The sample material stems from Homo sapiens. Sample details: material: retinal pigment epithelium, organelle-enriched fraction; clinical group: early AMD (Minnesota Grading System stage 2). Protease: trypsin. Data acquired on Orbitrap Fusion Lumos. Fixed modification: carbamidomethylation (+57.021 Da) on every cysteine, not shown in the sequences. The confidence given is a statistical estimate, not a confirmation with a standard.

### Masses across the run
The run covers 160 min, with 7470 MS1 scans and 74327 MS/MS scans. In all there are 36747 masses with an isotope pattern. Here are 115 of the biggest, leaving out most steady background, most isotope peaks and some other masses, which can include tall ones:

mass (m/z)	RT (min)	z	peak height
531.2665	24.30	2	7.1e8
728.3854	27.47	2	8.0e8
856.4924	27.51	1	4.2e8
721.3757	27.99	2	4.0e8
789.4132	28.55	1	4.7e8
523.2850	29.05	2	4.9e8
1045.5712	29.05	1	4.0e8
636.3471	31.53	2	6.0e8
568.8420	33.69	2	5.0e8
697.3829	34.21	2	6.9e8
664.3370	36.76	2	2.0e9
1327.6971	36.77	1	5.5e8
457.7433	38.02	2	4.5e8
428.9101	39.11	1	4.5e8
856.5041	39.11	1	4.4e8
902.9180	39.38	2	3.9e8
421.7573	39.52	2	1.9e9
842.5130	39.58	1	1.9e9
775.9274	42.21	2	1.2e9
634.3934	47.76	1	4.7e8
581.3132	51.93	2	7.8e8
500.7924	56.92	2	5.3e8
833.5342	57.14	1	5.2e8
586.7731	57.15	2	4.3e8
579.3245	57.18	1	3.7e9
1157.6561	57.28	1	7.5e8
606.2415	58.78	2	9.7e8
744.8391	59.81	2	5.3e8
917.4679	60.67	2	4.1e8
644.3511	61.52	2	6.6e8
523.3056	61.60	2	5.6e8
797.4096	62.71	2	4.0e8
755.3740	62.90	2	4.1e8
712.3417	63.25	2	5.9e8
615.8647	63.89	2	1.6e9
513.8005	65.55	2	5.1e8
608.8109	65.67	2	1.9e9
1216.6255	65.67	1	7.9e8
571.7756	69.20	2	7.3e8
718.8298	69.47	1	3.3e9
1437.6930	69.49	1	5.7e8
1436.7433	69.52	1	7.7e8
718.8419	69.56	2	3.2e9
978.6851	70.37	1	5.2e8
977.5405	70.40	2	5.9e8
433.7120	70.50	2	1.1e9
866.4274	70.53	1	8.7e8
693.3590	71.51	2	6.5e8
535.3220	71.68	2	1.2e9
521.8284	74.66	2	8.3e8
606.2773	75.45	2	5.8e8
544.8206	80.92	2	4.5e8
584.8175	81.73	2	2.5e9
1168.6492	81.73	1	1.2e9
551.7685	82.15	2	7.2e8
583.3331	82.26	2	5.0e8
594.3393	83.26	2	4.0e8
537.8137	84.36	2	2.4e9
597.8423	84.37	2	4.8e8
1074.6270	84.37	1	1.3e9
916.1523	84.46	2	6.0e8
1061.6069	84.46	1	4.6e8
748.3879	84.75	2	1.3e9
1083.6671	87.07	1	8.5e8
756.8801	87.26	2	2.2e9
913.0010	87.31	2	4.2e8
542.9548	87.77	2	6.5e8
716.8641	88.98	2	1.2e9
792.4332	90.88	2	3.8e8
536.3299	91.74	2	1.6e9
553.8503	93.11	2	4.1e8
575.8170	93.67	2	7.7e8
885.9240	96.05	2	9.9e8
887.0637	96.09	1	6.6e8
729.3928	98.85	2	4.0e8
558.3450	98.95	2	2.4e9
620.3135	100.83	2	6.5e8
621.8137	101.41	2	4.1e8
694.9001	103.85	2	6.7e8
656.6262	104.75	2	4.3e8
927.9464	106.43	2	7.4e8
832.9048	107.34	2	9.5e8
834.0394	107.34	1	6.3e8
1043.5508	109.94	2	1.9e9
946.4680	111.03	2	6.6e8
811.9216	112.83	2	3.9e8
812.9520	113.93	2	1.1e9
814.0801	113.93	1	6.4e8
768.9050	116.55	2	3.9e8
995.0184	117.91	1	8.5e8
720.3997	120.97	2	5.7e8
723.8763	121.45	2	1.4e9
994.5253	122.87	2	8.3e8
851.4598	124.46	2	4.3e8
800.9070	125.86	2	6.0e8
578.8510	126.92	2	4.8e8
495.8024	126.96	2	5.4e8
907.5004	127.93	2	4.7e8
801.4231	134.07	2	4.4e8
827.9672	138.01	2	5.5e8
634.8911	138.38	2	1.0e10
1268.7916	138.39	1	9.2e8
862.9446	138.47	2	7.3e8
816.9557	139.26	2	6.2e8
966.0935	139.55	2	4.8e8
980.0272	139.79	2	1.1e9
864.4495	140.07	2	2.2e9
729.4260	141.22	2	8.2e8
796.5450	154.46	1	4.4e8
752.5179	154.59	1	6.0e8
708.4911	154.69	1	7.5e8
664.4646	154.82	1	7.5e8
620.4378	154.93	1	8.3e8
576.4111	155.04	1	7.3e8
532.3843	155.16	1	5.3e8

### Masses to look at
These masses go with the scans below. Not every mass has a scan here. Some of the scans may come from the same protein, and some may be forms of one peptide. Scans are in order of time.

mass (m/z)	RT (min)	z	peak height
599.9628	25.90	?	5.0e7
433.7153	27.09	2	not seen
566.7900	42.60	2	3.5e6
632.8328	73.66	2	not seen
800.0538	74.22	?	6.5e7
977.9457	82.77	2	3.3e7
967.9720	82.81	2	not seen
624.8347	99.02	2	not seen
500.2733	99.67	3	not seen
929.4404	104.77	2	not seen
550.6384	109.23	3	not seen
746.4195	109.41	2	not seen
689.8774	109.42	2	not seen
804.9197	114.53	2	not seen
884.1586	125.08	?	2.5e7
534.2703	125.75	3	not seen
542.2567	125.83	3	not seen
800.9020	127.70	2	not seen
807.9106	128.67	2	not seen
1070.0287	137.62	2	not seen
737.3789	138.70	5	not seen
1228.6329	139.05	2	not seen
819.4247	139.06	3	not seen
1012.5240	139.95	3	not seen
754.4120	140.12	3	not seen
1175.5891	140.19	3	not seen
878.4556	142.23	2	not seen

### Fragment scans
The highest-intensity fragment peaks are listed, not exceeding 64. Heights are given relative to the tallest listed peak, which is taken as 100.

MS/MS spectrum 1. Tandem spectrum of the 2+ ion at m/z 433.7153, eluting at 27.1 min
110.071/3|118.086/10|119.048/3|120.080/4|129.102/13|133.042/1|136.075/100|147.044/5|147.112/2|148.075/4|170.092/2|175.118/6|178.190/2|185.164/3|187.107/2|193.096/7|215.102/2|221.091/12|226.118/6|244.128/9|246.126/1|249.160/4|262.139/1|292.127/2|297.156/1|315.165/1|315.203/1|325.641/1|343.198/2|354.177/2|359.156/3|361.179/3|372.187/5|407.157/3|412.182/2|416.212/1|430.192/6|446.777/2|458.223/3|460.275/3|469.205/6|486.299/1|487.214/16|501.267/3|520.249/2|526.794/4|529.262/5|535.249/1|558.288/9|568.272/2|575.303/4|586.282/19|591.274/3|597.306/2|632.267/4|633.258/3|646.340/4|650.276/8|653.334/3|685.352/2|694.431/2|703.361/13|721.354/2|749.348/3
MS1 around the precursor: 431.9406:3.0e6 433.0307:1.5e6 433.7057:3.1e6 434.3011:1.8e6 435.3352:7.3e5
Peak labels: 118.086 y1; 460.275 y4; 575.303 y5; 646.340 y6; 703.361 y7; 221.091 b2; 292.127 b3; 407.157 b4; 535.249 b5; 650.276 b6; 325.641 b6++; 749.348 b7; 685.352 y7-H2O; 632.267 b6-H2O; 193.096 a2; 721.354 a7; 187.107 int(DV-CO); 215.102 int(DV); 244.128 int(DK); 315.165 int(ADK); 343.198 int(KDV); 359.156 int(DKD); 372.187 int(GADK); 430.192 int(ADKD); 458.223 int(DKDV); 136.075 Y immonium
Likeliest peptide: YGADKDVV - 99%
Protein: Retinol-binding protein 3 (RBP3, P10745)

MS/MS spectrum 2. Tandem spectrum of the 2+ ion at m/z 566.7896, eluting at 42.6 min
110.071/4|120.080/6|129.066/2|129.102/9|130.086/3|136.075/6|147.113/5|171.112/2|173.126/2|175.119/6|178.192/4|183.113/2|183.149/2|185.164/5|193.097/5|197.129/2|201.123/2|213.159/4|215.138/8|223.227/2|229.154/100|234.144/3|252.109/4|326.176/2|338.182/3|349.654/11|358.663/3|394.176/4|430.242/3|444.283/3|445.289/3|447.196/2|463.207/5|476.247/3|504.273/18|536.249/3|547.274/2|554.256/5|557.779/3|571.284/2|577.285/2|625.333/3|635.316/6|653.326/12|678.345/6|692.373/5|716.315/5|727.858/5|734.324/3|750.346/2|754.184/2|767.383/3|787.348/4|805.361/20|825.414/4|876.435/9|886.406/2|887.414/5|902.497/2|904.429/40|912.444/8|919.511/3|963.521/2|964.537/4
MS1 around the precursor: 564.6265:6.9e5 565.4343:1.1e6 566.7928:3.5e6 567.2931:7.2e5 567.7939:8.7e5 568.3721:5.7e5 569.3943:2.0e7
Peak labels: 229.154 y2; 252.109 b2; 463.207 b5; 734.324 b8; 805.361 b9; 904.429 b10; 716.315 b8-H2O; 358.663 b8-H2O++; 787.348 b9-H2O; 394.176 b9-H2O++; 876.435 a10; 171.112 int(AV); 197.129 int(VP); 110.071 H immonium
Likeliest peptide: HNPGGPSSAVPL - 80%
Protein: Retinol-binding protein 3 (RBP3, P10745), if the peptide is right

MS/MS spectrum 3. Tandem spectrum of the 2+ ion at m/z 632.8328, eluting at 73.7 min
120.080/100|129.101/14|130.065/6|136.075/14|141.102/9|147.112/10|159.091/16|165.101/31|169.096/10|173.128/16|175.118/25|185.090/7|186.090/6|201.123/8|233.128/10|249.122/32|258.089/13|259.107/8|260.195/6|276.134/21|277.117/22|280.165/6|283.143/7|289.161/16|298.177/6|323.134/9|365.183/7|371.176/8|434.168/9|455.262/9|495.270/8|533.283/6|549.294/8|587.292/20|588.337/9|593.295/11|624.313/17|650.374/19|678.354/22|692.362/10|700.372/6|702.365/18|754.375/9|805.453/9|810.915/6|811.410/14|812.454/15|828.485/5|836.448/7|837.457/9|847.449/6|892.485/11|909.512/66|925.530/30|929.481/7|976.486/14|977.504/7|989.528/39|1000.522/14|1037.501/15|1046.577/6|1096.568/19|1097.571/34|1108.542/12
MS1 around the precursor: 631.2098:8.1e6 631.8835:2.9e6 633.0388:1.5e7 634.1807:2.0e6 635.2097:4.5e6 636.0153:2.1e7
Peak labels: 147.112 y1; 365.183 y3; 593.295 y5; 692.362 y6; 805.453 y7; 892.485 y8; 989.528 y9; 495.270 y9++; 276.134 b2; 129.101 y1-H2O; 201.123 y2-NH3; 828.485 y8-CH4SO; 925.530 y9-CH4SO; 259.107 b2-NH3; 624.313 precursor-NH3++; 280.165 int(PSL-H2O); 298.177 int(PSL); 120.080 F immonium
Likeliest peptide: FQPSLVLDM[+15.9949]AK - 99%
Protein: Retinol-binding protein 3 (RBP3, P10745)

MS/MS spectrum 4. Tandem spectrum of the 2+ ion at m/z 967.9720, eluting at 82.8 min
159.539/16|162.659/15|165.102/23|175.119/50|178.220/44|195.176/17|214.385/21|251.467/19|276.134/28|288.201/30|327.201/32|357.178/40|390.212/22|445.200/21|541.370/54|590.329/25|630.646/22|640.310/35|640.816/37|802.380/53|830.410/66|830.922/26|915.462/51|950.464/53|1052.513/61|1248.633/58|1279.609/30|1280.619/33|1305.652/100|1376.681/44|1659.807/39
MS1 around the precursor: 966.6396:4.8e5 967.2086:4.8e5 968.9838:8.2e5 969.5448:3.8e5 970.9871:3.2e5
Peak labels: 175.119 y1; 802.380 y6; 915.462 y7; 1052.513 y8; 1248.633 y10; 1305.652 y11; 1376.681 y12; 1659.807 y15; 830.410 y15++; 276.134 b2; 1280.619 b12; 640.816 b12++
Likeliest peptide: FQGPEAGPVHLFTTYDR - 99%
Protein: Retinol-binding protein 3 (RBP3, P10745)

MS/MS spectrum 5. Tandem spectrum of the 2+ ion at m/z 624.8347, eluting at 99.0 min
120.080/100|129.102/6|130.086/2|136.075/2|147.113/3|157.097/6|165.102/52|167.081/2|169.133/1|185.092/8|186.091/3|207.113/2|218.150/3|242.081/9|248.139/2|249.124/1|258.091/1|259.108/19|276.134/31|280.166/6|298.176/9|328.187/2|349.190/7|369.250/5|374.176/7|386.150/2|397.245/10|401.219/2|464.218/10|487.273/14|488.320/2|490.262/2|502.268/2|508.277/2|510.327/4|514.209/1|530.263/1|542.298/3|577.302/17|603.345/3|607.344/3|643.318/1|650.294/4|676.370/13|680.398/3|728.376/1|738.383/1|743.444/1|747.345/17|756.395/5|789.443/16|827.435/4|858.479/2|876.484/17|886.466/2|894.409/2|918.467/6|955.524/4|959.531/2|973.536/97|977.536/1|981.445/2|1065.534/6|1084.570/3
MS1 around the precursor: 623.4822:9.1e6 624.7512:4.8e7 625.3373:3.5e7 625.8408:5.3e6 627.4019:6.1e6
Relative to scan 3, this peptide measures about 16.00 Da lighter. The peaks in common include scan 3's b2 and y1. Moved by the same mass: that scan's y3 to 349.190, y5 to 577.302, y6 to 676.370, y8 to 876.484, y9 to 973.536.
Peak labels: 147.113 y1; 218.150 y2; 349.190 y3; 464.218 y4; 577.302 y5; 676.370 y6; 876.484 y8; 973.536 y9; 487.273 y9++; 276.134 b2; 129.102 y1-H2O; 130.086 y1-NH3; 858.479 y8-H2O; 955.524 y9-H2O; 542.298 y10-H2O++; 259.108 b2-NH3; 248.139 a2; 157.097 int(PS-CO); 167.081 int(PS-H2O); 185.092 int(PS); 280.166 int(PSL-H2O); 298.176 int(PSL); 328.187 int(VLD); 397.245 int(PSLV); 510.327 int(PSLVL); 120.080 F immonium
Likeliest peptide: FQPSLVLDMAK - 99%
Protein: Retinol-binding protein 3 (RBP3, P10745)

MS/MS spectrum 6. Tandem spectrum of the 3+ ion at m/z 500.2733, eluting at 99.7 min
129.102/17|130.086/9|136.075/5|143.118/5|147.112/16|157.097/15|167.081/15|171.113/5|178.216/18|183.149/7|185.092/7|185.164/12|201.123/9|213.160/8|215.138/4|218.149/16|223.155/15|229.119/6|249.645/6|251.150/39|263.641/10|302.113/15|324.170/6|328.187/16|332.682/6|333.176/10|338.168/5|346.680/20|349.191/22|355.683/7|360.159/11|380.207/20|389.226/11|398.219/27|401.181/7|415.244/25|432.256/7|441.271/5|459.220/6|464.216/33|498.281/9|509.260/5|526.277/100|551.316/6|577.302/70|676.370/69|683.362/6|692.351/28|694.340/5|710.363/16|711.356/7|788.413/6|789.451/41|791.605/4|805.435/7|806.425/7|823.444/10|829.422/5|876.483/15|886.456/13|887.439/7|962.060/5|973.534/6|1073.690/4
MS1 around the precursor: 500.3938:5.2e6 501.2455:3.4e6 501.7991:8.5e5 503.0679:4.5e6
Compared with scan 5, the neutral mass is about 250.14 Da heavier. Shared peaks include that scan's y1, y2, y3, y4, y5, y6, y8 and y9. Moved by the same mass: scan 5's b2 to 526.277 (b4 here).
Peak labels: 147.112 y1; 218.149 y2; 349.191 y3; 464.216 y4; 577.302 y5; 676.370 y6; 789.451 y7; 876.483 y8; 973.534 y9; 251.150 b2; 398.219 b3; 526.277 b4; 263.641 b4++; 710.363 b6; 355.683 b6++; 823.444 b7; 129.102 y1-H2O; 130.086 y1-NH3; 201.123 y2-NH3; 380.207 b3-H2O; 692.351 b6-H2O; 346.680 b6-H2O++; 805.435 b7-H2O; 806.425 b7-NH3; 223.155 a2; 498.281 a4; 157.097 int(PS-CO); 167.081 int(PS-H2O); 185.092 int(PS); 185.164 int(LV-CO); 213.160 int(LV); 229.119 int(LD); 328.187 int(VLD); 360.159 int(LDM); 441.271 int(LVLD)
Likeliest peptide: HLFQPSLVLDMAK - 99%
Protein: Retinol-binding protein 3 (RBP3, P10745)

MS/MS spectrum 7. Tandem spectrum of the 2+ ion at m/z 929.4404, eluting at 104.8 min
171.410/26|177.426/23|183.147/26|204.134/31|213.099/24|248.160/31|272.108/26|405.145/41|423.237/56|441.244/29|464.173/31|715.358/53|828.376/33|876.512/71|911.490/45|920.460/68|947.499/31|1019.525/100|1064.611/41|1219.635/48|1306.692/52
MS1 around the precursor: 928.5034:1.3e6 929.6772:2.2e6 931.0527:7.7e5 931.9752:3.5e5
Peak labels: 248.160 y2; 920.460 y8; 1019.525 y9; 1219.635 y11; 1306.692 y12; 405.145 b4; 272.108 b3-H2O
Likeliest peptide: ASMDFSTVVSEEDLVTK - 90%
Protein: Retinol-binding protein 3 (RBP3, P10745)

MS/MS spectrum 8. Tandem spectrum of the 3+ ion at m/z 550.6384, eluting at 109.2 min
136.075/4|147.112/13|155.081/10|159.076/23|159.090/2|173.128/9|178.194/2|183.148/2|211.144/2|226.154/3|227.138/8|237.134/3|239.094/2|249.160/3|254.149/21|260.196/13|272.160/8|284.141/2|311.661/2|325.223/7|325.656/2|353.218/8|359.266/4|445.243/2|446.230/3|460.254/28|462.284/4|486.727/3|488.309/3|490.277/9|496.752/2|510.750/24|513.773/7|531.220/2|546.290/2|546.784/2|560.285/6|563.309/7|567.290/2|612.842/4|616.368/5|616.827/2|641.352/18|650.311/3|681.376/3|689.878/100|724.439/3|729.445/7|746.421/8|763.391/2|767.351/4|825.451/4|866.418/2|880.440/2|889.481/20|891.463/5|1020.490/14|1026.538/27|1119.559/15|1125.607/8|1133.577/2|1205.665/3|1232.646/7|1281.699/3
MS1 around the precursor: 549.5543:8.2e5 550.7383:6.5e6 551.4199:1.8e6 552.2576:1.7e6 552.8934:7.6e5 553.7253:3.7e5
Peak labels: 147.112 y1; 260.196 y2; 359.266 y3; 488.309 y4; 616.368 y5; 729.445 y6; 889.481 y7; 445.243 y7++; 1026.538 y8; 513.773 y8++; 1125.607 y9; 563.309 y9++; 612.842 y10++; 1281.699 y11; 641.352 y11++; 689.878 y12++; 460.254 y12+++; 746.421 y13++; 159.076 b2; 272.160 b3; 254.149 b3-H2O; 825.451 precursor++; 155.081 int(PG); 183.148 int(LP-CO); 211.144 int(LP); 237.134 int(VH); 353.218 int(PGVV); 490.277 int(PGVVH); 531.220 int(CLQE); 650.311 int(PGVVHC)
Likeliest peptide: SALPGVVHCLQEVLK - 99%
Protein: Retinol-binding protein 3 (RBP3, P10745)

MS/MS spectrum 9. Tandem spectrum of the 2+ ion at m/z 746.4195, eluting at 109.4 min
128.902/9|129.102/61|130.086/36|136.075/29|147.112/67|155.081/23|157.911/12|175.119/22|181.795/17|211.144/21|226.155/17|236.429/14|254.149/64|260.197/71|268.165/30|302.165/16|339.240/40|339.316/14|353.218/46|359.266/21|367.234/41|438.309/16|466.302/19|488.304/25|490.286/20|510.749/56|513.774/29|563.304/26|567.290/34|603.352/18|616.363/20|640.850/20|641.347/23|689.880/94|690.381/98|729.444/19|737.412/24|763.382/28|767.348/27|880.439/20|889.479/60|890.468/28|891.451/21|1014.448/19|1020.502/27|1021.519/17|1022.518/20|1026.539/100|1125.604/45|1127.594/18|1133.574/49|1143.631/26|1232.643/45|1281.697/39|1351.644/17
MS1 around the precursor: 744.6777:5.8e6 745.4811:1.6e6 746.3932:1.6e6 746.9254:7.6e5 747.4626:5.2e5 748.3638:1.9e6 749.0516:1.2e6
Against scan 8, the neutral mass is about 158.07 Da lighter. The peaks in common include that scan's y7, y8, y8++, y9, y9++, y11, y11++ and y12++.
Peak labels: 147.112 y1; 260.197 y2; 359.266 y3; 488.304 y4; 616.363 y5; 729.444 y6; 889.479 y7; 1026.539 y8; 513.774 y8++; 1125.604 y9; 563.304 y9++; 1281.697 y11; 641.347 y11++; 689.880 y12++; 211.144 b2; 268.165 b3; 367.234 b4; 466.302 b5; 603.352 b6; 763.382 b7; 1133.574 b10; 567.290 b10++; 1232.643 b11; 129.102 y1-H2O; 130.086 y1-NH3; 339.240 a4; 438.309 a5; 737.412 precursor-H2O++; 155.081 int(PG); 254.149 int(PGV); 353.218 int(PGVV); 690.381 y12++ isotope
Likeliest peptide: LPGVVHCLQEVLK - 99%
Protein: Retinol-binding protein 3 (RBP3, P10745)

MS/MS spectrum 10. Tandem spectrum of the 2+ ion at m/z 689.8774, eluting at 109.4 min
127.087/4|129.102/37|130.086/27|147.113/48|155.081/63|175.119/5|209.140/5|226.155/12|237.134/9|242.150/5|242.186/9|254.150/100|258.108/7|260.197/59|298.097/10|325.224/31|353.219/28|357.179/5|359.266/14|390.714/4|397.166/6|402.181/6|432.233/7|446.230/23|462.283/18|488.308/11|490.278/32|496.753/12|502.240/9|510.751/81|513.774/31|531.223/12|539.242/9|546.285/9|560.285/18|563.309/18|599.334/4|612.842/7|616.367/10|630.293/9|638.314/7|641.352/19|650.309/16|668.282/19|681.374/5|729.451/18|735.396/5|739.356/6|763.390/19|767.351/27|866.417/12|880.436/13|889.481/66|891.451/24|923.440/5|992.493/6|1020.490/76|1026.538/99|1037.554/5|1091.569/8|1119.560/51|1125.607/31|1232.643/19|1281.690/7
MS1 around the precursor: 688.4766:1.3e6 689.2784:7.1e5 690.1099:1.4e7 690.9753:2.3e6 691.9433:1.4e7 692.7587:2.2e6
Against scan 9, this peptide measures about 113.08 Da lighter. The peaks in common include that scan's y6, y7, y8, y8++, y9, y9++, y11 and y11++. Shifted by that mass: scan 9's b3 to 155.081 (b2 here), b4 to 254.150 (b3 here), b5 to 353.219 (b4 here), b6 to 490.278 (b5 here), b7 to 650.309 (b6 here).
Peak labels: 147.113 y1; 260.197 y2; 359.266 y3; 488.308 y4; 616.367 y5; 729.451 y6; 889.481 y7; 1026.538 y8; 513.774 y8++; 1125.607 y9; 563.309 y9++; 612.842 y10++; 1281.690 y11; 641.352 y11++; 155.081 b2; 254.150 b3; 353.219 b4; 490.278 b5; 650.309 b6; 763.390 b7; 891.451 b8; 446.230 b8++; 1020.490 b9; 510.751 b9++; 1119.560 b10; 560.285 b10++; 1232.643 b11; 129.102 y1-H2O; 130.086 y1-NH3; 242.186 y2-H2O; 599.334 y5-NH3; 502.240 b9-NH3++; 127.087 a2; 226.155 a3; 325.224 a4; 462.283 a5; 735.396 a7; 992.493 a9; 1091.569 a10; 209.140 int(VH-CO); 237.134 int(VH); 242.150 int(LQ); 258.108 int(QE); 298.097 int(HC); 357.179 int(QEV); 397.166 int(VHC); 402.181 int(CLQ); 531.223 int(CLQE); 539.242 int(HCLQ)
Likeliest peptide: PGVVHCLQEVLK - 99%
Protein: Retinol-binding protein 3 (RBP3, P10745)

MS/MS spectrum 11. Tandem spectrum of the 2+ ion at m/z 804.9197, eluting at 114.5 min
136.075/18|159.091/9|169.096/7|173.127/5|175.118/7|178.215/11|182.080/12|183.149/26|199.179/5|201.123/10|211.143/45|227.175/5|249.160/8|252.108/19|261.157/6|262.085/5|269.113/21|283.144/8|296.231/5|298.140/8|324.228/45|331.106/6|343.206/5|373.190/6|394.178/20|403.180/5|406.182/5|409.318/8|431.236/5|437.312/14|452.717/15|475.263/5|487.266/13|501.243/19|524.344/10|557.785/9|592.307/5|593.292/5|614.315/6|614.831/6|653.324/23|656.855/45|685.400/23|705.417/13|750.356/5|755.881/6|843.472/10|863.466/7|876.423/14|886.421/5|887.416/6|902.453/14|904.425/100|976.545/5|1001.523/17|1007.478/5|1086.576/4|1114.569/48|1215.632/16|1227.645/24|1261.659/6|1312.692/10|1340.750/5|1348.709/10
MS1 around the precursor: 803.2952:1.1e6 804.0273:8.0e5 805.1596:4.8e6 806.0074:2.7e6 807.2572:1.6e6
Peak labels: 182.080 y1; 269.113 y2; 705.417 y6; 252.108 b2; 406.182 b4; 403.180 b9++; 904.425 b10; 452.717 b10++; 501.243 b11++; 1114.569 b12; 557.785 b12++; 1227.645 b13; 394.178 b9-H2O++; 886.421 b10-H2O; 324.228 int(PLL); 437.312 int(PLLL); 524.344 int(PLLLS); 136.075 Y immonium; 887.416 b10-H2O isotope
Likeliest peptide: HNPGGPSSAVPLLLSY - 99%
Protein: Retinol-binding protein 3 (RBP3, P10745)

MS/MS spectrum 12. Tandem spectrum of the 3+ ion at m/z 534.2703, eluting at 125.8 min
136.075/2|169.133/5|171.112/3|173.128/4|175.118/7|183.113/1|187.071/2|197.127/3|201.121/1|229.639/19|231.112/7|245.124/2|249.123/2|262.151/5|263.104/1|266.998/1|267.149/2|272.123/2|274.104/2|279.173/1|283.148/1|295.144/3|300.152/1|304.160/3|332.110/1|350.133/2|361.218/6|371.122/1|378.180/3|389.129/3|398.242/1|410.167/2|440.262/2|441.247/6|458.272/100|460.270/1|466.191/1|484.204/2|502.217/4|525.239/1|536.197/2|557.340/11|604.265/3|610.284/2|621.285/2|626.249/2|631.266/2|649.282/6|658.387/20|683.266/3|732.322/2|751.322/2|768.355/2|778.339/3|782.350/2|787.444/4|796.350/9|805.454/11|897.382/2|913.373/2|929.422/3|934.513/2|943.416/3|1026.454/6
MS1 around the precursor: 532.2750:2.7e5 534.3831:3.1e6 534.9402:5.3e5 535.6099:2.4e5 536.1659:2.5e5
Peak labels: 175.118 y1; 262.151 y2; 361.218 y3; 458.272 y4; 229.639 y4++; 557.340 y5; 279.173 y5++; 658.387 y6; 805.454 y7; 171.112 b2; 300.152 b3; 502.217 b5; 649.282 b6; 796.350 b7; 943.416 b8; 245.124 y2-NH3; 440.262 y4-H2O; 441.247 y4-NH3; 787.444 y7-H2O; 934.513 y8-H2O; 484.204 b5-H2O; 631.266 b6-H2O; 778.339 b7-H2O; 1026.454 b9-H2O; 621.285 a6; 768.355 a7; 169.133 int(VP-CO); 173.128 int(TV-CO); 183.113 int(TV-H2O); 187.071 int(GE); 197.127 int(VP); 201.121 int(TV); 231.112 int(FT-H2O); 249.123 int(FT); 263.104 int(DF); 267.149 int(FF-CO); 274.104 int(GES); 295.144 int(FF); 332.110 int(ESD); 350.133 int(SDF); 389.129 int(GESD); 410.167 int(DFF)
Likeliest peptide: IGESDFFFTVPVSR - 99%
Protein: Retinol-binding protein 3 (RBP3, P10745)

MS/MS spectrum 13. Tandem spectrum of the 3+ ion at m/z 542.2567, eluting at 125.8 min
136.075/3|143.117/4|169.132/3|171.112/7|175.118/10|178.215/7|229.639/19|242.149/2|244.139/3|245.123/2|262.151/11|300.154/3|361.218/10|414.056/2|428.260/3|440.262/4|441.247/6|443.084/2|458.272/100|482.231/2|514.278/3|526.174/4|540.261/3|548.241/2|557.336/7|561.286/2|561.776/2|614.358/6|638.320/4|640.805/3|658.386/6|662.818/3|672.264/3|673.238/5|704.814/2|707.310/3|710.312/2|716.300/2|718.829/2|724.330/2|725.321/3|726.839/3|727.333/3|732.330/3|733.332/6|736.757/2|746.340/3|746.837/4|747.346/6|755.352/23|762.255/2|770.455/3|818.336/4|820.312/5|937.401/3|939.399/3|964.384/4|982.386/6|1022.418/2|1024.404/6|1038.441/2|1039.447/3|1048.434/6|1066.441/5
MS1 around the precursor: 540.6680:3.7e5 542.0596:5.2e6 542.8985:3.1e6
Relative to scan 12, the neutral mass is about 23.96 Da heavier. Shared peaks include that scan's b3, y1, y2, y3, y4, y4++, y5 and y6. Moved by the same mass: that scan's b5 to 526.174, b6 to 673.238, b7 to 820.312.
Peak labels: 175.118 y1; 262.151 y2; 361.218 y3; 458.272 y4; 229.639 y4++; 557.336 y5; 658.386 y6; 171.112 b2; 300.154 b3; 526.174 b5; 673.238 b6; 820.312 b7; 244.139 y2-H2O; 245.123 y2-NH3; 440.262 y4-H2O; 441.247 y4-NH3; 718.829 y12-H2O++; 143.117 a2
Likeliest peptide: IGESDFFFTVPVSR plus an aluminium ion in place of three protons (+23.958 Da), site not determined - 90%
Protein: Retinol-binding protein 3 (RBP3, P10745)

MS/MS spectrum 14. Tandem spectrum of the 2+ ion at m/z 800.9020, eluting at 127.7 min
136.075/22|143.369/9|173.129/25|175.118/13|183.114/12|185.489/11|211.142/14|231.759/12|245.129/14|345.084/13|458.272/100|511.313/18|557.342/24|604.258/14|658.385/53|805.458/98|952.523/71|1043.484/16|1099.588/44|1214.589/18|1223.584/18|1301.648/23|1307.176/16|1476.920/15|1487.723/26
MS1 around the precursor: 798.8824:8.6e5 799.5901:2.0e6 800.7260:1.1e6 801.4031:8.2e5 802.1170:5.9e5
The same neutral mass as scan 12, in a different charge state, but 2 min later. Recurring here: that scan's y1, y4, y5, y6 and y7.
Peak labels: 175.118 y1; 458.272 y4; 557.342 y5; 658.385 y6; 805.458 y7; 952.523 y8; 1099.588 y9; 1301.648 y11; 1487.723 y13; 245.129 y2-NH3
Likeliest peptide: IGESDFFFTVPVSR - 99%
Protein: Retinol-binding protein 3 (RBP3, P10745)

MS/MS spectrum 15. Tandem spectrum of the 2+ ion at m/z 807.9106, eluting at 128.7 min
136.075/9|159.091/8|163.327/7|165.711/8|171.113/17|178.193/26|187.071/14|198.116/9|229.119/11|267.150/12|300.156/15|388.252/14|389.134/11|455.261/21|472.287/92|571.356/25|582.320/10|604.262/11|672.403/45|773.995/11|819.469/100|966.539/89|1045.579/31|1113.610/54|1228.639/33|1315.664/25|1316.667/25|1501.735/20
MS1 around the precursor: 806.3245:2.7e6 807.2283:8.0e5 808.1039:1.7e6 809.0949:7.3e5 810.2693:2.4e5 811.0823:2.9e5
Against scan 14, the neutral mass is about 14.02 Da heavier. Moved by the same mass: that scan's y4 to 472.287, y5 to 571.356, y6 to 672.403, y7 to 819.469, y8 to 966.539.
Peak labels: 472.287 y4; 571.356 y5; 672.403 y6; 819.469 y7; 966.539 y8; 1113.610 y9; 1228.639 y10; 1315.664 y11; 1501.735 y13; 171.113 b2; 300.156 b3; 455.261 y4-NH3; 187.071 int(GE); 1316.667 y11 isotope
Likeliest peptide: IGESDFFFTVPVSR[+14.0157] - 85%
Protein: Retinol-binding protein 3 (RBP3, P10745)

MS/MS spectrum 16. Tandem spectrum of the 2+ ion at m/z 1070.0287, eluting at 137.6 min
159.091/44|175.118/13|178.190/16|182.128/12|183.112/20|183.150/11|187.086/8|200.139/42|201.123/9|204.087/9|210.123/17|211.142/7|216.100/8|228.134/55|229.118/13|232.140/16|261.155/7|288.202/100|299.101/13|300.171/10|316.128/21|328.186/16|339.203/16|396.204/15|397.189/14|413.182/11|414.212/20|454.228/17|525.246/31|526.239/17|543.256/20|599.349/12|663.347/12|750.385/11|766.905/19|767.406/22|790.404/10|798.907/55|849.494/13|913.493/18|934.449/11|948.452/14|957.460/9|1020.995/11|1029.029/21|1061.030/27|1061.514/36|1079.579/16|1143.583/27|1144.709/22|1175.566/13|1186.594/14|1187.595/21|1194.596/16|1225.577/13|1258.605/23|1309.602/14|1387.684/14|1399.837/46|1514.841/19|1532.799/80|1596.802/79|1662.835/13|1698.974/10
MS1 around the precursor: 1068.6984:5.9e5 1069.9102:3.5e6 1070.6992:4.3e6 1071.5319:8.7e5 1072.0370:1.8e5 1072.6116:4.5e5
Peak labels: 175.118 y1; 288.202 y2; 663.347 y5; 913.493 y7; 1143.583 y9; 1258.605 y10; 750.385 y12++; 1596.802 y13; 798.907 y13++; 228.134 b2; 414.212 b3; 543.256 b4; 599.349 y5-CH4SO; 849.494 y7-CH4SO; 1079.579 y9-CH4SO; 1532.799 y13-CH4SO; 766.905 y13-CH4SO++; 210.123 b2-H2O; 396.204 b3-H2O; 397.189 b3-NH3; 525.246 b4-H2O; 200.139 a2; 1061.030 precursor-H2O++; 1061.514 precursor-NH3++; 183.150 int(PL-CO); 201.123 int(DL-CO); 211.142 int(PL); 229.118 int(DL); 316.128 int(WE); 339.203 int(PLQ); 413.182 int(WEP); 454.228 int(PLQD); 159.091 W immonium; 767.406 y13-CH4SO++ isotope
Likeliest peptide: QVWEPLQDTEHLIM[+15.9949]DLR - 99%
Protein: Retinol-binding protein 3 (RBP3, P10745)

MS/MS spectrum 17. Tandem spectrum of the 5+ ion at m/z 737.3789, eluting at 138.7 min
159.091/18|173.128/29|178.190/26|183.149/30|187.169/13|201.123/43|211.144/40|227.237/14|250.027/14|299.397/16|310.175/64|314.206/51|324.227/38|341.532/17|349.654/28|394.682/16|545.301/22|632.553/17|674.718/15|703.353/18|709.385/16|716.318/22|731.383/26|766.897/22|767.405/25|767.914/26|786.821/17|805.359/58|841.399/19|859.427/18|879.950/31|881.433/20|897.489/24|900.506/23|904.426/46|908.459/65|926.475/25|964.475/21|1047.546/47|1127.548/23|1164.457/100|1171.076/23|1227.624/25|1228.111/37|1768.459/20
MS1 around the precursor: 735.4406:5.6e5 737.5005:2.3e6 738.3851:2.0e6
Peak labels: 731.383 y12++; 766.897 y13++; 879.950 y15++; 908.459 y16++; 1127.548 y19++; 1171.076 y20++; 926.475 y24+++; 805.359 b9; 904.426 b10; 1227.624 b13; 716.318 b8-H2O; 1228.111 b25-H2O++; 314.206 int(LLS); 324.227 int(PLL); 767.405 y13++ isotope; 767.914 y13++ 2nd isotope
Likeliest peptide: HNPGGPSSAVPLLLSYFQGPEAGPVHLFTTYDRR via the M+2 peak - 90%
Protein: Retinol-binding protein 3 (RBP3, P10745)

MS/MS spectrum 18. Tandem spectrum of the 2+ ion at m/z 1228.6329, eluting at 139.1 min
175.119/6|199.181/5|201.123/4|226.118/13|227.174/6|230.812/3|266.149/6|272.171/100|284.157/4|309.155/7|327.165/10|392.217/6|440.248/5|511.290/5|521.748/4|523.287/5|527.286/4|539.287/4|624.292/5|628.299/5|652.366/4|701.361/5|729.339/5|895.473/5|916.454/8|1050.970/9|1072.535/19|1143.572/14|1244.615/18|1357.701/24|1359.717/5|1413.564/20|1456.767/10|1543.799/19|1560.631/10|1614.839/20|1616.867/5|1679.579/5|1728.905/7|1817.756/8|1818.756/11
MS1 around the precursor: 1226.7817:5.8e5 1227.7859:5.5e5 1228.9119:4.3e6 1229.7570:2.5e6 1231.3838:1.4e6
Peak labels: 175.119 y1; 272.171 y2; 701.361 y6; 916.454 y8; 1072.535 y10; 1143.572 y11; 1244.615 y12; 1357.701 y13; 1456.767 y14; 1543.799 y15; 1614.839 y16; 201.123 b2; 628.299 b6; 729.339 b7; 226.118 int(PQ); 309.155 int(PQT-H2O); 327.165 int(PQT); 440.248 int(PQTL); 511.290 int(PQTLA)
Likeliest peptide: SISDPQTLASVLTAGVQSSLNDPR - 99%
Protein: Retinol-binding protein 3 (RBP3, P10745)

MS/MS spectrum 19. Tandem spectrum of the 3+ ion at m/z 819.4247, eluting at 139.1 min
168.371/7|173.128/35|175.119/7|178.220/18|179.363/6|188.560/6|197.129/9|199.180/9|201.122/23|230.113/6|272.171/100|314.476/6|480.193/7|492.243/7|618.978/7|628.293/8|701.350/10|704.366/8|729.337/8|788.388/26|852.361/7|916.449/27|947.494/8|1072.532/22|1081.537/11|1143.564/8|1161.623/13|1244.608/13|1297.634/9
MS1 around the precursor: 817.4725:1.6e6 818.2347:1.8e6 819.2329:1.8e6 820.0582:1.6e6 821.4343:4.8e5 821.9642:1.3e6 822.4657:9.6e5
Same neutral mass as scan 18, in a different charge state and at about the same time. Recurring here: that scan's b7, y1, y2, y6, y8, y10, y11 and y12.
Peak labels: 175.119 y1; 272.171 y2; 701.350 y6; 788.388 y7; 916.449 y8; 1072.532 y10; 1143.564 y11; 1244.608 y12; 201.122 b2; 628.293 b6; 729.337 b7; 1081.537 b11-H2O; 173.128 a2; 230.113 int(QT)
Likeliest peptide: SISDPQTLASVLTAGVQSSLNDPR - 90%
Protein: Retinol-binding protein 3 (RBP3, P10745)

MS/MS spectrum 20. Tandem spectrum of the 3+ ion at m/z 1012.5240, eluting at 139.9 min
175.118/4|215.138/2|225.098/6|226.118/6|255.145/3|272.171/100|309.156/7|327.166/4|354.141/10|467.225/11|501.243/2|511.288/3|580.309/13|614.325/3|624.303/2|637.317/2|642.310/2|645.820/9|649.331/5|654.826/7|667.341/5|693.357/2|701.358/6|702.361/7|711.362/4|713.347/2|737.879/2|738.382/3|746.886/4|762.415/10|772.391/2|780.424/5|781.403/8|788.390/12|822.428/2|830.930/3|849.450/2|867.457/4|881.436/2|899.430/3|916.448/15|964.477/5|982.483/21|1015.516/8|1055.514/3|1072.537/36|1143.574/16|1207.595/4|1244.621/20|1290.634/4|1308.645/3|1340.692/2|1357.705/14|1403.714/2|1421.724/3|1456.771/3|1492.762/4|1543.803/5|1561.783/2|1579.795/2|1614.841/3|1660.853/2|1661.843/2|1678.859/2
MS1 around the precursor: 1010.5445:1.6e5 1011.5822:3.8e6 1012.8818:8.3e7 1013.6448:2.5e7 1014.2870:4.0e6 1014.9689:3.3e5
Against scan 19, the neutral mass is about 579.30 Da heavier. Shared peaks include scan 19's y1, y2, y6, y7, y8, y10, y11 and y12. Moved by the same mass: scan 19's b2 to 780.424 (b7 here), b6 to 1207.595 (b11 here), b7 to 1308.645 (b12 here).
Peak labels: 175.118 y1; 272.171 y2; 501.243 y4; 614.325 y5; 701.358 y6; 788.390 y7; 916.448 y8; 1015.516 y9; 1072.537 y10; 1143.574 y11; 1244.621 y12; 1357.705 y13; 1456.771 y14; 1543.803 y15; 1614.841 y16; 225.098 b2; 354.141 b3; 467.225 b4; 580.309 b5; 667.341 b6; 780.424 b7; 867.457 b8; 982.483 b9; 1207.595 b11; 1308.645 b12; 654.826 b12++; 1421.724 b13; 711.362 b13++; 1492.762 b14; 746.886 b14++; 1579.795 b15; 1678.859 b16; 255.145 y2-NH3; 1055.514 y10-NH3; 649.331 b6-H2O; 762.415 b7-H2O; 849.450 b8-H2O; 964.477 b9-H2O; 1290.634 b12-H2O; 645.820 b12-H2O++; 1403.714 b13-H2O; 702.361 b13-H2O++; 737.879 b14-H2O++; 1561.783 b15-H2O; 781.403 b15-H2O++; 1660.853 b16-H2O; 1661.843 b16-NH3; 830.930 b16-H2O++; 215.138 int(TL); 226.118 int(PQ); 309.156 int(PQT-H2O); 327.166 int(PQT); 511.288 int(PQTLA); 738.382 b14-H2O++ isotope
Likeliest peptide: SHEILSISDPQTLASVLTAGVQSSLNDPR - 99%
Protein: Retinol-binding protein 3 (RBP3, P10745)

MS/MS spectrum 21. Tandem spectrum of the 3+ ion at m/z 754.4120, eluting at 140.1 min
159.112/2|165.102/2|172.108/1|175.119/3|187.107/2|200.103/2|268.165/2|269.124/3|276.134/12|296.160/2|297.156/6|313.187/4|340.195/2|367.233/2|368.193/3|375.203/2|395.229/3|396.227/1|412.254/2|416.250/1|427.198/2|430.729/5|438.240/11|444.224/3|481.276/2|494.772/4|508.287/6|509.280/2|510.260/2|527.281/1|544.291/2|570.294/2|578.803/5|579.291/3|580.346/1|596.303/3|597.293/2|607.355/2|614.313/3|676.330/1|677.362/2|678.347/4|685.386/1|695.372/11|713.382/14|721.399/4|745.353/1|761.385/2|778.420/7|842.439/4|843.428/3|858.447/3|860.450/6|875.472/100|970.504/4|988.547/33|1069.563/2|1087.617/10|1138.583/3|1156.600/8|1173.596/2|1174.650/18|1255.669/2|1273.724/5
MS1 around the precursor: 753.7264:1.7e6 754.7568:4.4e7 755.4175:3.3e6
Peak labels: 175.119 y1; 508.287 y4; 607.355 y5; 721.399 y6; 778.420 y7; 875.472 y8; 438.240 y8++; 988.547 y9; 1087.617 y10; 1174.650 y11; 1273.724 y12; 200.103 b2; 313.187 b3; 412.254 b4; 527.281 b5; 614.313 b6; 713.382 b7; 860.450 b8; 858.447 y8-NH3; 296.160 b3-NH3; 395.229 b4-NH3; 510.260 b5-NH3; 596.303 b6-H2O; 695.372 b7-H2O; 842.439 b8-H2O; 843.428 b8-NH3; 970.504 b9-H2O; 1069.563 b10-H2O; 1156.600 b11-H2O; 1255.669 b12-H2O; 172.108 a2; 685.386 a7; 159.112 int(SV-CO); 187.107 int(SV); 268.165 int(LPG); 269.124 int(PGN); 276.134 int(FQ); 367.233 int(VLPG); 368.193 int(PGNV); 375.203 int(VFQ)
Likeliest peptide: QALVDSVFQVSVLPGNVGYLR - 99%
Protein: Retinol-binding protein 3 (RBP3, P10745)

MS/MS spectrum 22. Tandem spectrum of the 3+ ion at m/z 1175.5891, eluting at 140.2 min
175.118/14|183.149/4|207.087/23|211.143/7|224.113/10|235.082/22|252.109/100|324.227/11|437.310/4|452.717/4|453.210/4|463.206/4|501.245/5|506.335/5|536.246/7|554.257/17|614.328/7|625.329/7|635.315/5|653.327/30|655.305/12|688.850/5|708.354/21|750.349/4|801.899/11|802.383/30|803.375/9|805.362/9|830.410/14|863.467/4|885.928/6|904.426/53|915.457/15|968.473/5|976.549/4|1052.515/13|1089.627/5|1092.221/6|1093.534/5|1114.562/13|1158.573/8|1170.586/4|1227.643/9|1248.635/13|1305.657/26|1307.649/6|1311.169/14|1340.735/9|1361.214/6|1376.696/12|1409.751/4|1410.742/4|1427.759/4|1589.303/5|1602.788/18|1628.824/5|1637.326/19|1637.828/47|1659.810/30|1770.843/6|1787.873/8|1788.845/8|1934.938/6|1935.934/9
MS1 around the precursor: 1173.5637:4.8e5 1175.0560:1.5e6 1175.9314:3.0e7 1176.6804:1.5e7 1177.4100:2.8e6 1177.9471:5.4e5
Against scan 4, this peptide measures about 1589.82 Da heavier. Shared peaks include scan 4's y1, y7, y8, y10, y11, y12, y15 and y15++.
Peak labels: 175.118 y1; 453.210 y3; 554.257 y4; 655.305 y5; 915.457 y7; 1052.515 y8; 1248.635 y10; 1305.657 y11; 653.327 y11++; 1376.696 y12; 688.850 y12++; 1602.788 y14; 801.899 y14++; 1659.810 y15; 830.410 y15++; 1787.873 y16; 1934.938 y17; 1311.169 y23++; 1637.326 y31++; 252.109 b2; 463.206 b5; 805.362 b9; 904.426 b10; 452.717 b10++; 501.245 b11++; 1114.562 b12; 1227.643 b13; 614.328 b13++; 1340.735 b14; 1427.759 b15; 536.246 y4-H2O; 1770.843 y16-NH3; 885.928 y16-NH3++; 1628.824 y31-NH3++; 235.082 b2-NH3; 1409.751 b15-H2O; 1410.742 b15-NH3; 224.113 a2; 183.149 int(PL-CO); 211.143 int(PL); 324.227 int(PLL); 437.310 int(PLLL); 1637.828 y31++ isotope; 1935.934 y17 isotope
Likeliest peptide: HNPGGPSSAVPLLLSYFQGPEAGPVHLFTTYDR - 99%
Protein: Retinol-binding protein 3 (RBP3, P10745)

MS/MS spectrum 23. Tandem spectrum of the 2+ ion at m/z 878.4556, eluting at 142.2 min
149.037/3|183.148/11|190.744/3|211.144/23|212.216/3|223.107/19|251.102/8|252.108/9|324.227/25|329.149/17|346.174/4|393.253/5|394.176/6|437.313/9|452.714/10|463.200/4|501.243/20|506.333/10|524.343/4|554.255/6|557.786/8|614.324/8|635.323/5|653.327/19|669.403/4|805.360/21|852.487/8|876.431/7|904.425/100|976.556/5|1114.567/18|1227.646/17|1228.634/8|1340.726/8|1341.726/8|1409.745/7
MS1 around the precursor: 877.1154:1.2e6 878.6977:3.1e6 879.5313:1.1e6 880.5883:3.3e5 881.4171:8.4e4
Relative to scan 11, the neutral mass is about 147.07 Da heavier. Recurring here: scan 11's b2, b10, b10++, b11++, b12, b12++ and b13. Shifted by that mass: scan 11's y1 to 329.149 (y2 here), y6 to 852.487 (y7 here).
Peak labels: 329.149 y2; 852.487 y7; 252.108 b2; 463.200 b5; 805.360 b9; 904.425 b10; 452.714 b10++; 501.243 b11++; 1114.567 b12; 557.786 b12++; 1227.646 b13; 614.324 b13++; 1340.726 b14; 394.176 b9-H2O++; 1409.745 b15-H2O; 876.431 a10; 183.148 int(PL-CO); 211.144 int(PL); 223.107 int(SY-CO); 251.102 int(SY); 324.227 int(PLL); 437.313 int(PLLL); 524.343 int(PLLLS); 1341.726 b14 isotope
Likeliest peptide: HNPGGPSSAVPLLLSYF - 99%
Protein: Retinol-binding protein 3 (RBP3, P10745)

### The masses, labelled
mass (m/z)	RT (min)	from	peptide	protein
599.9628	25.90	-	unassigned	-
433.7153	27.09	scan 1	YGADKDVV	RBP3
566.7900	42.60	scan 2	HNPGGPSSAVPL (uncertain)	RBP3, if the peptide is right
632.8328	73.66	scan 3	FQPSLVLDM[+15.9949]AK	RBP3
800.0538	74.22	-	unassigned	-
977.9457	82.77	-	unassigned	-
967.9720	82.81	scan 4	FQGPEAGPVHLFTTYDR	RBP3
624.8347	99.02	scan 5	FQPSLVLDMAK	RBP3
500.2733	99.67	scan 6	HLFQPSLVLDMAK	RBP3
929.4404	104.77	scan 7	ASMDFSTVVSEEDLVTK	RBP3
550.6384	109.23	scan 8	SALPGVVHCLQEVLK	RBP3
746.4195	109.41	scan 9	LPGVVHCLQEVLK	RBP3
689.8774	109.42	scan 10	PGVVHCLQEVLK	RBP3
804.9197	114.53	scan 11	HNPGGPSSAVPLLLSY	RBP3
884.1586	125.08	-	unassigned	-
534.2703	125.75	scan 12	IGESDFFFTVPVSR	RBP3
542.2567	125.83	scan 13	IGESDFFFTVPVSR and an aluminium ion in place of three protons (+23.958 Da), position not fixed by the fragments	RBP3
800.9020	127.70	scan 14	IGESDFFFTVPVSR	RBP3
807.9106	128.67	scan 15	IGESDFFFTVPVSR[+14.0157]	RBP3
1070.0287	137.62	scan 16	QVWEPLQDTEHLIM[+15.9949]DLR	RBP3
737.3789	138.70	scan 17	HNPGGPSSAVPLLLSYFQGPEAGPVHLFTTYDRR via the M+2 peak	RBP3
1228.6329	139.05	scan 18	SISDPQTLASVLTAGVQSSLNDPR	RBP3
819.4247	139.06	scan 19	SISDPQTLASVLTAGVQSSLNDPR	RBP3
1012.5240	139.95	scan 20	SHEILSISDPQTLASVLTAGVQSSLNDPR	RBP3
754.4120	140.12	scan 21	QALVDSVFQVSVLPGNVGYLR	RBP3
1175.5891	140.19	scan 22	HNPGGPSSAVPLLLSYFQGPEAGPVHLFTTYDR	RBP3
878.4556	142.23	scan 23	HNPGGPSSAVPLLLSYF	RBP3

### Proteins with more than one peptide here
- Scans 1, 3, 4, 5, 6, 7, 8, 9, 10, 11, 12, 13, 14, 15, 16, 17, 18, 19, 20, 21, 22 and 23: 17 peptides of Retinol-binding protein 3 (RBP3, P10745). These scans cover residues 21-33, 58-86, 221-228, 271-284, 324-338, 355-371, 423-443 and 463-513 of its 1247 residues. Scan 2 may belong here too.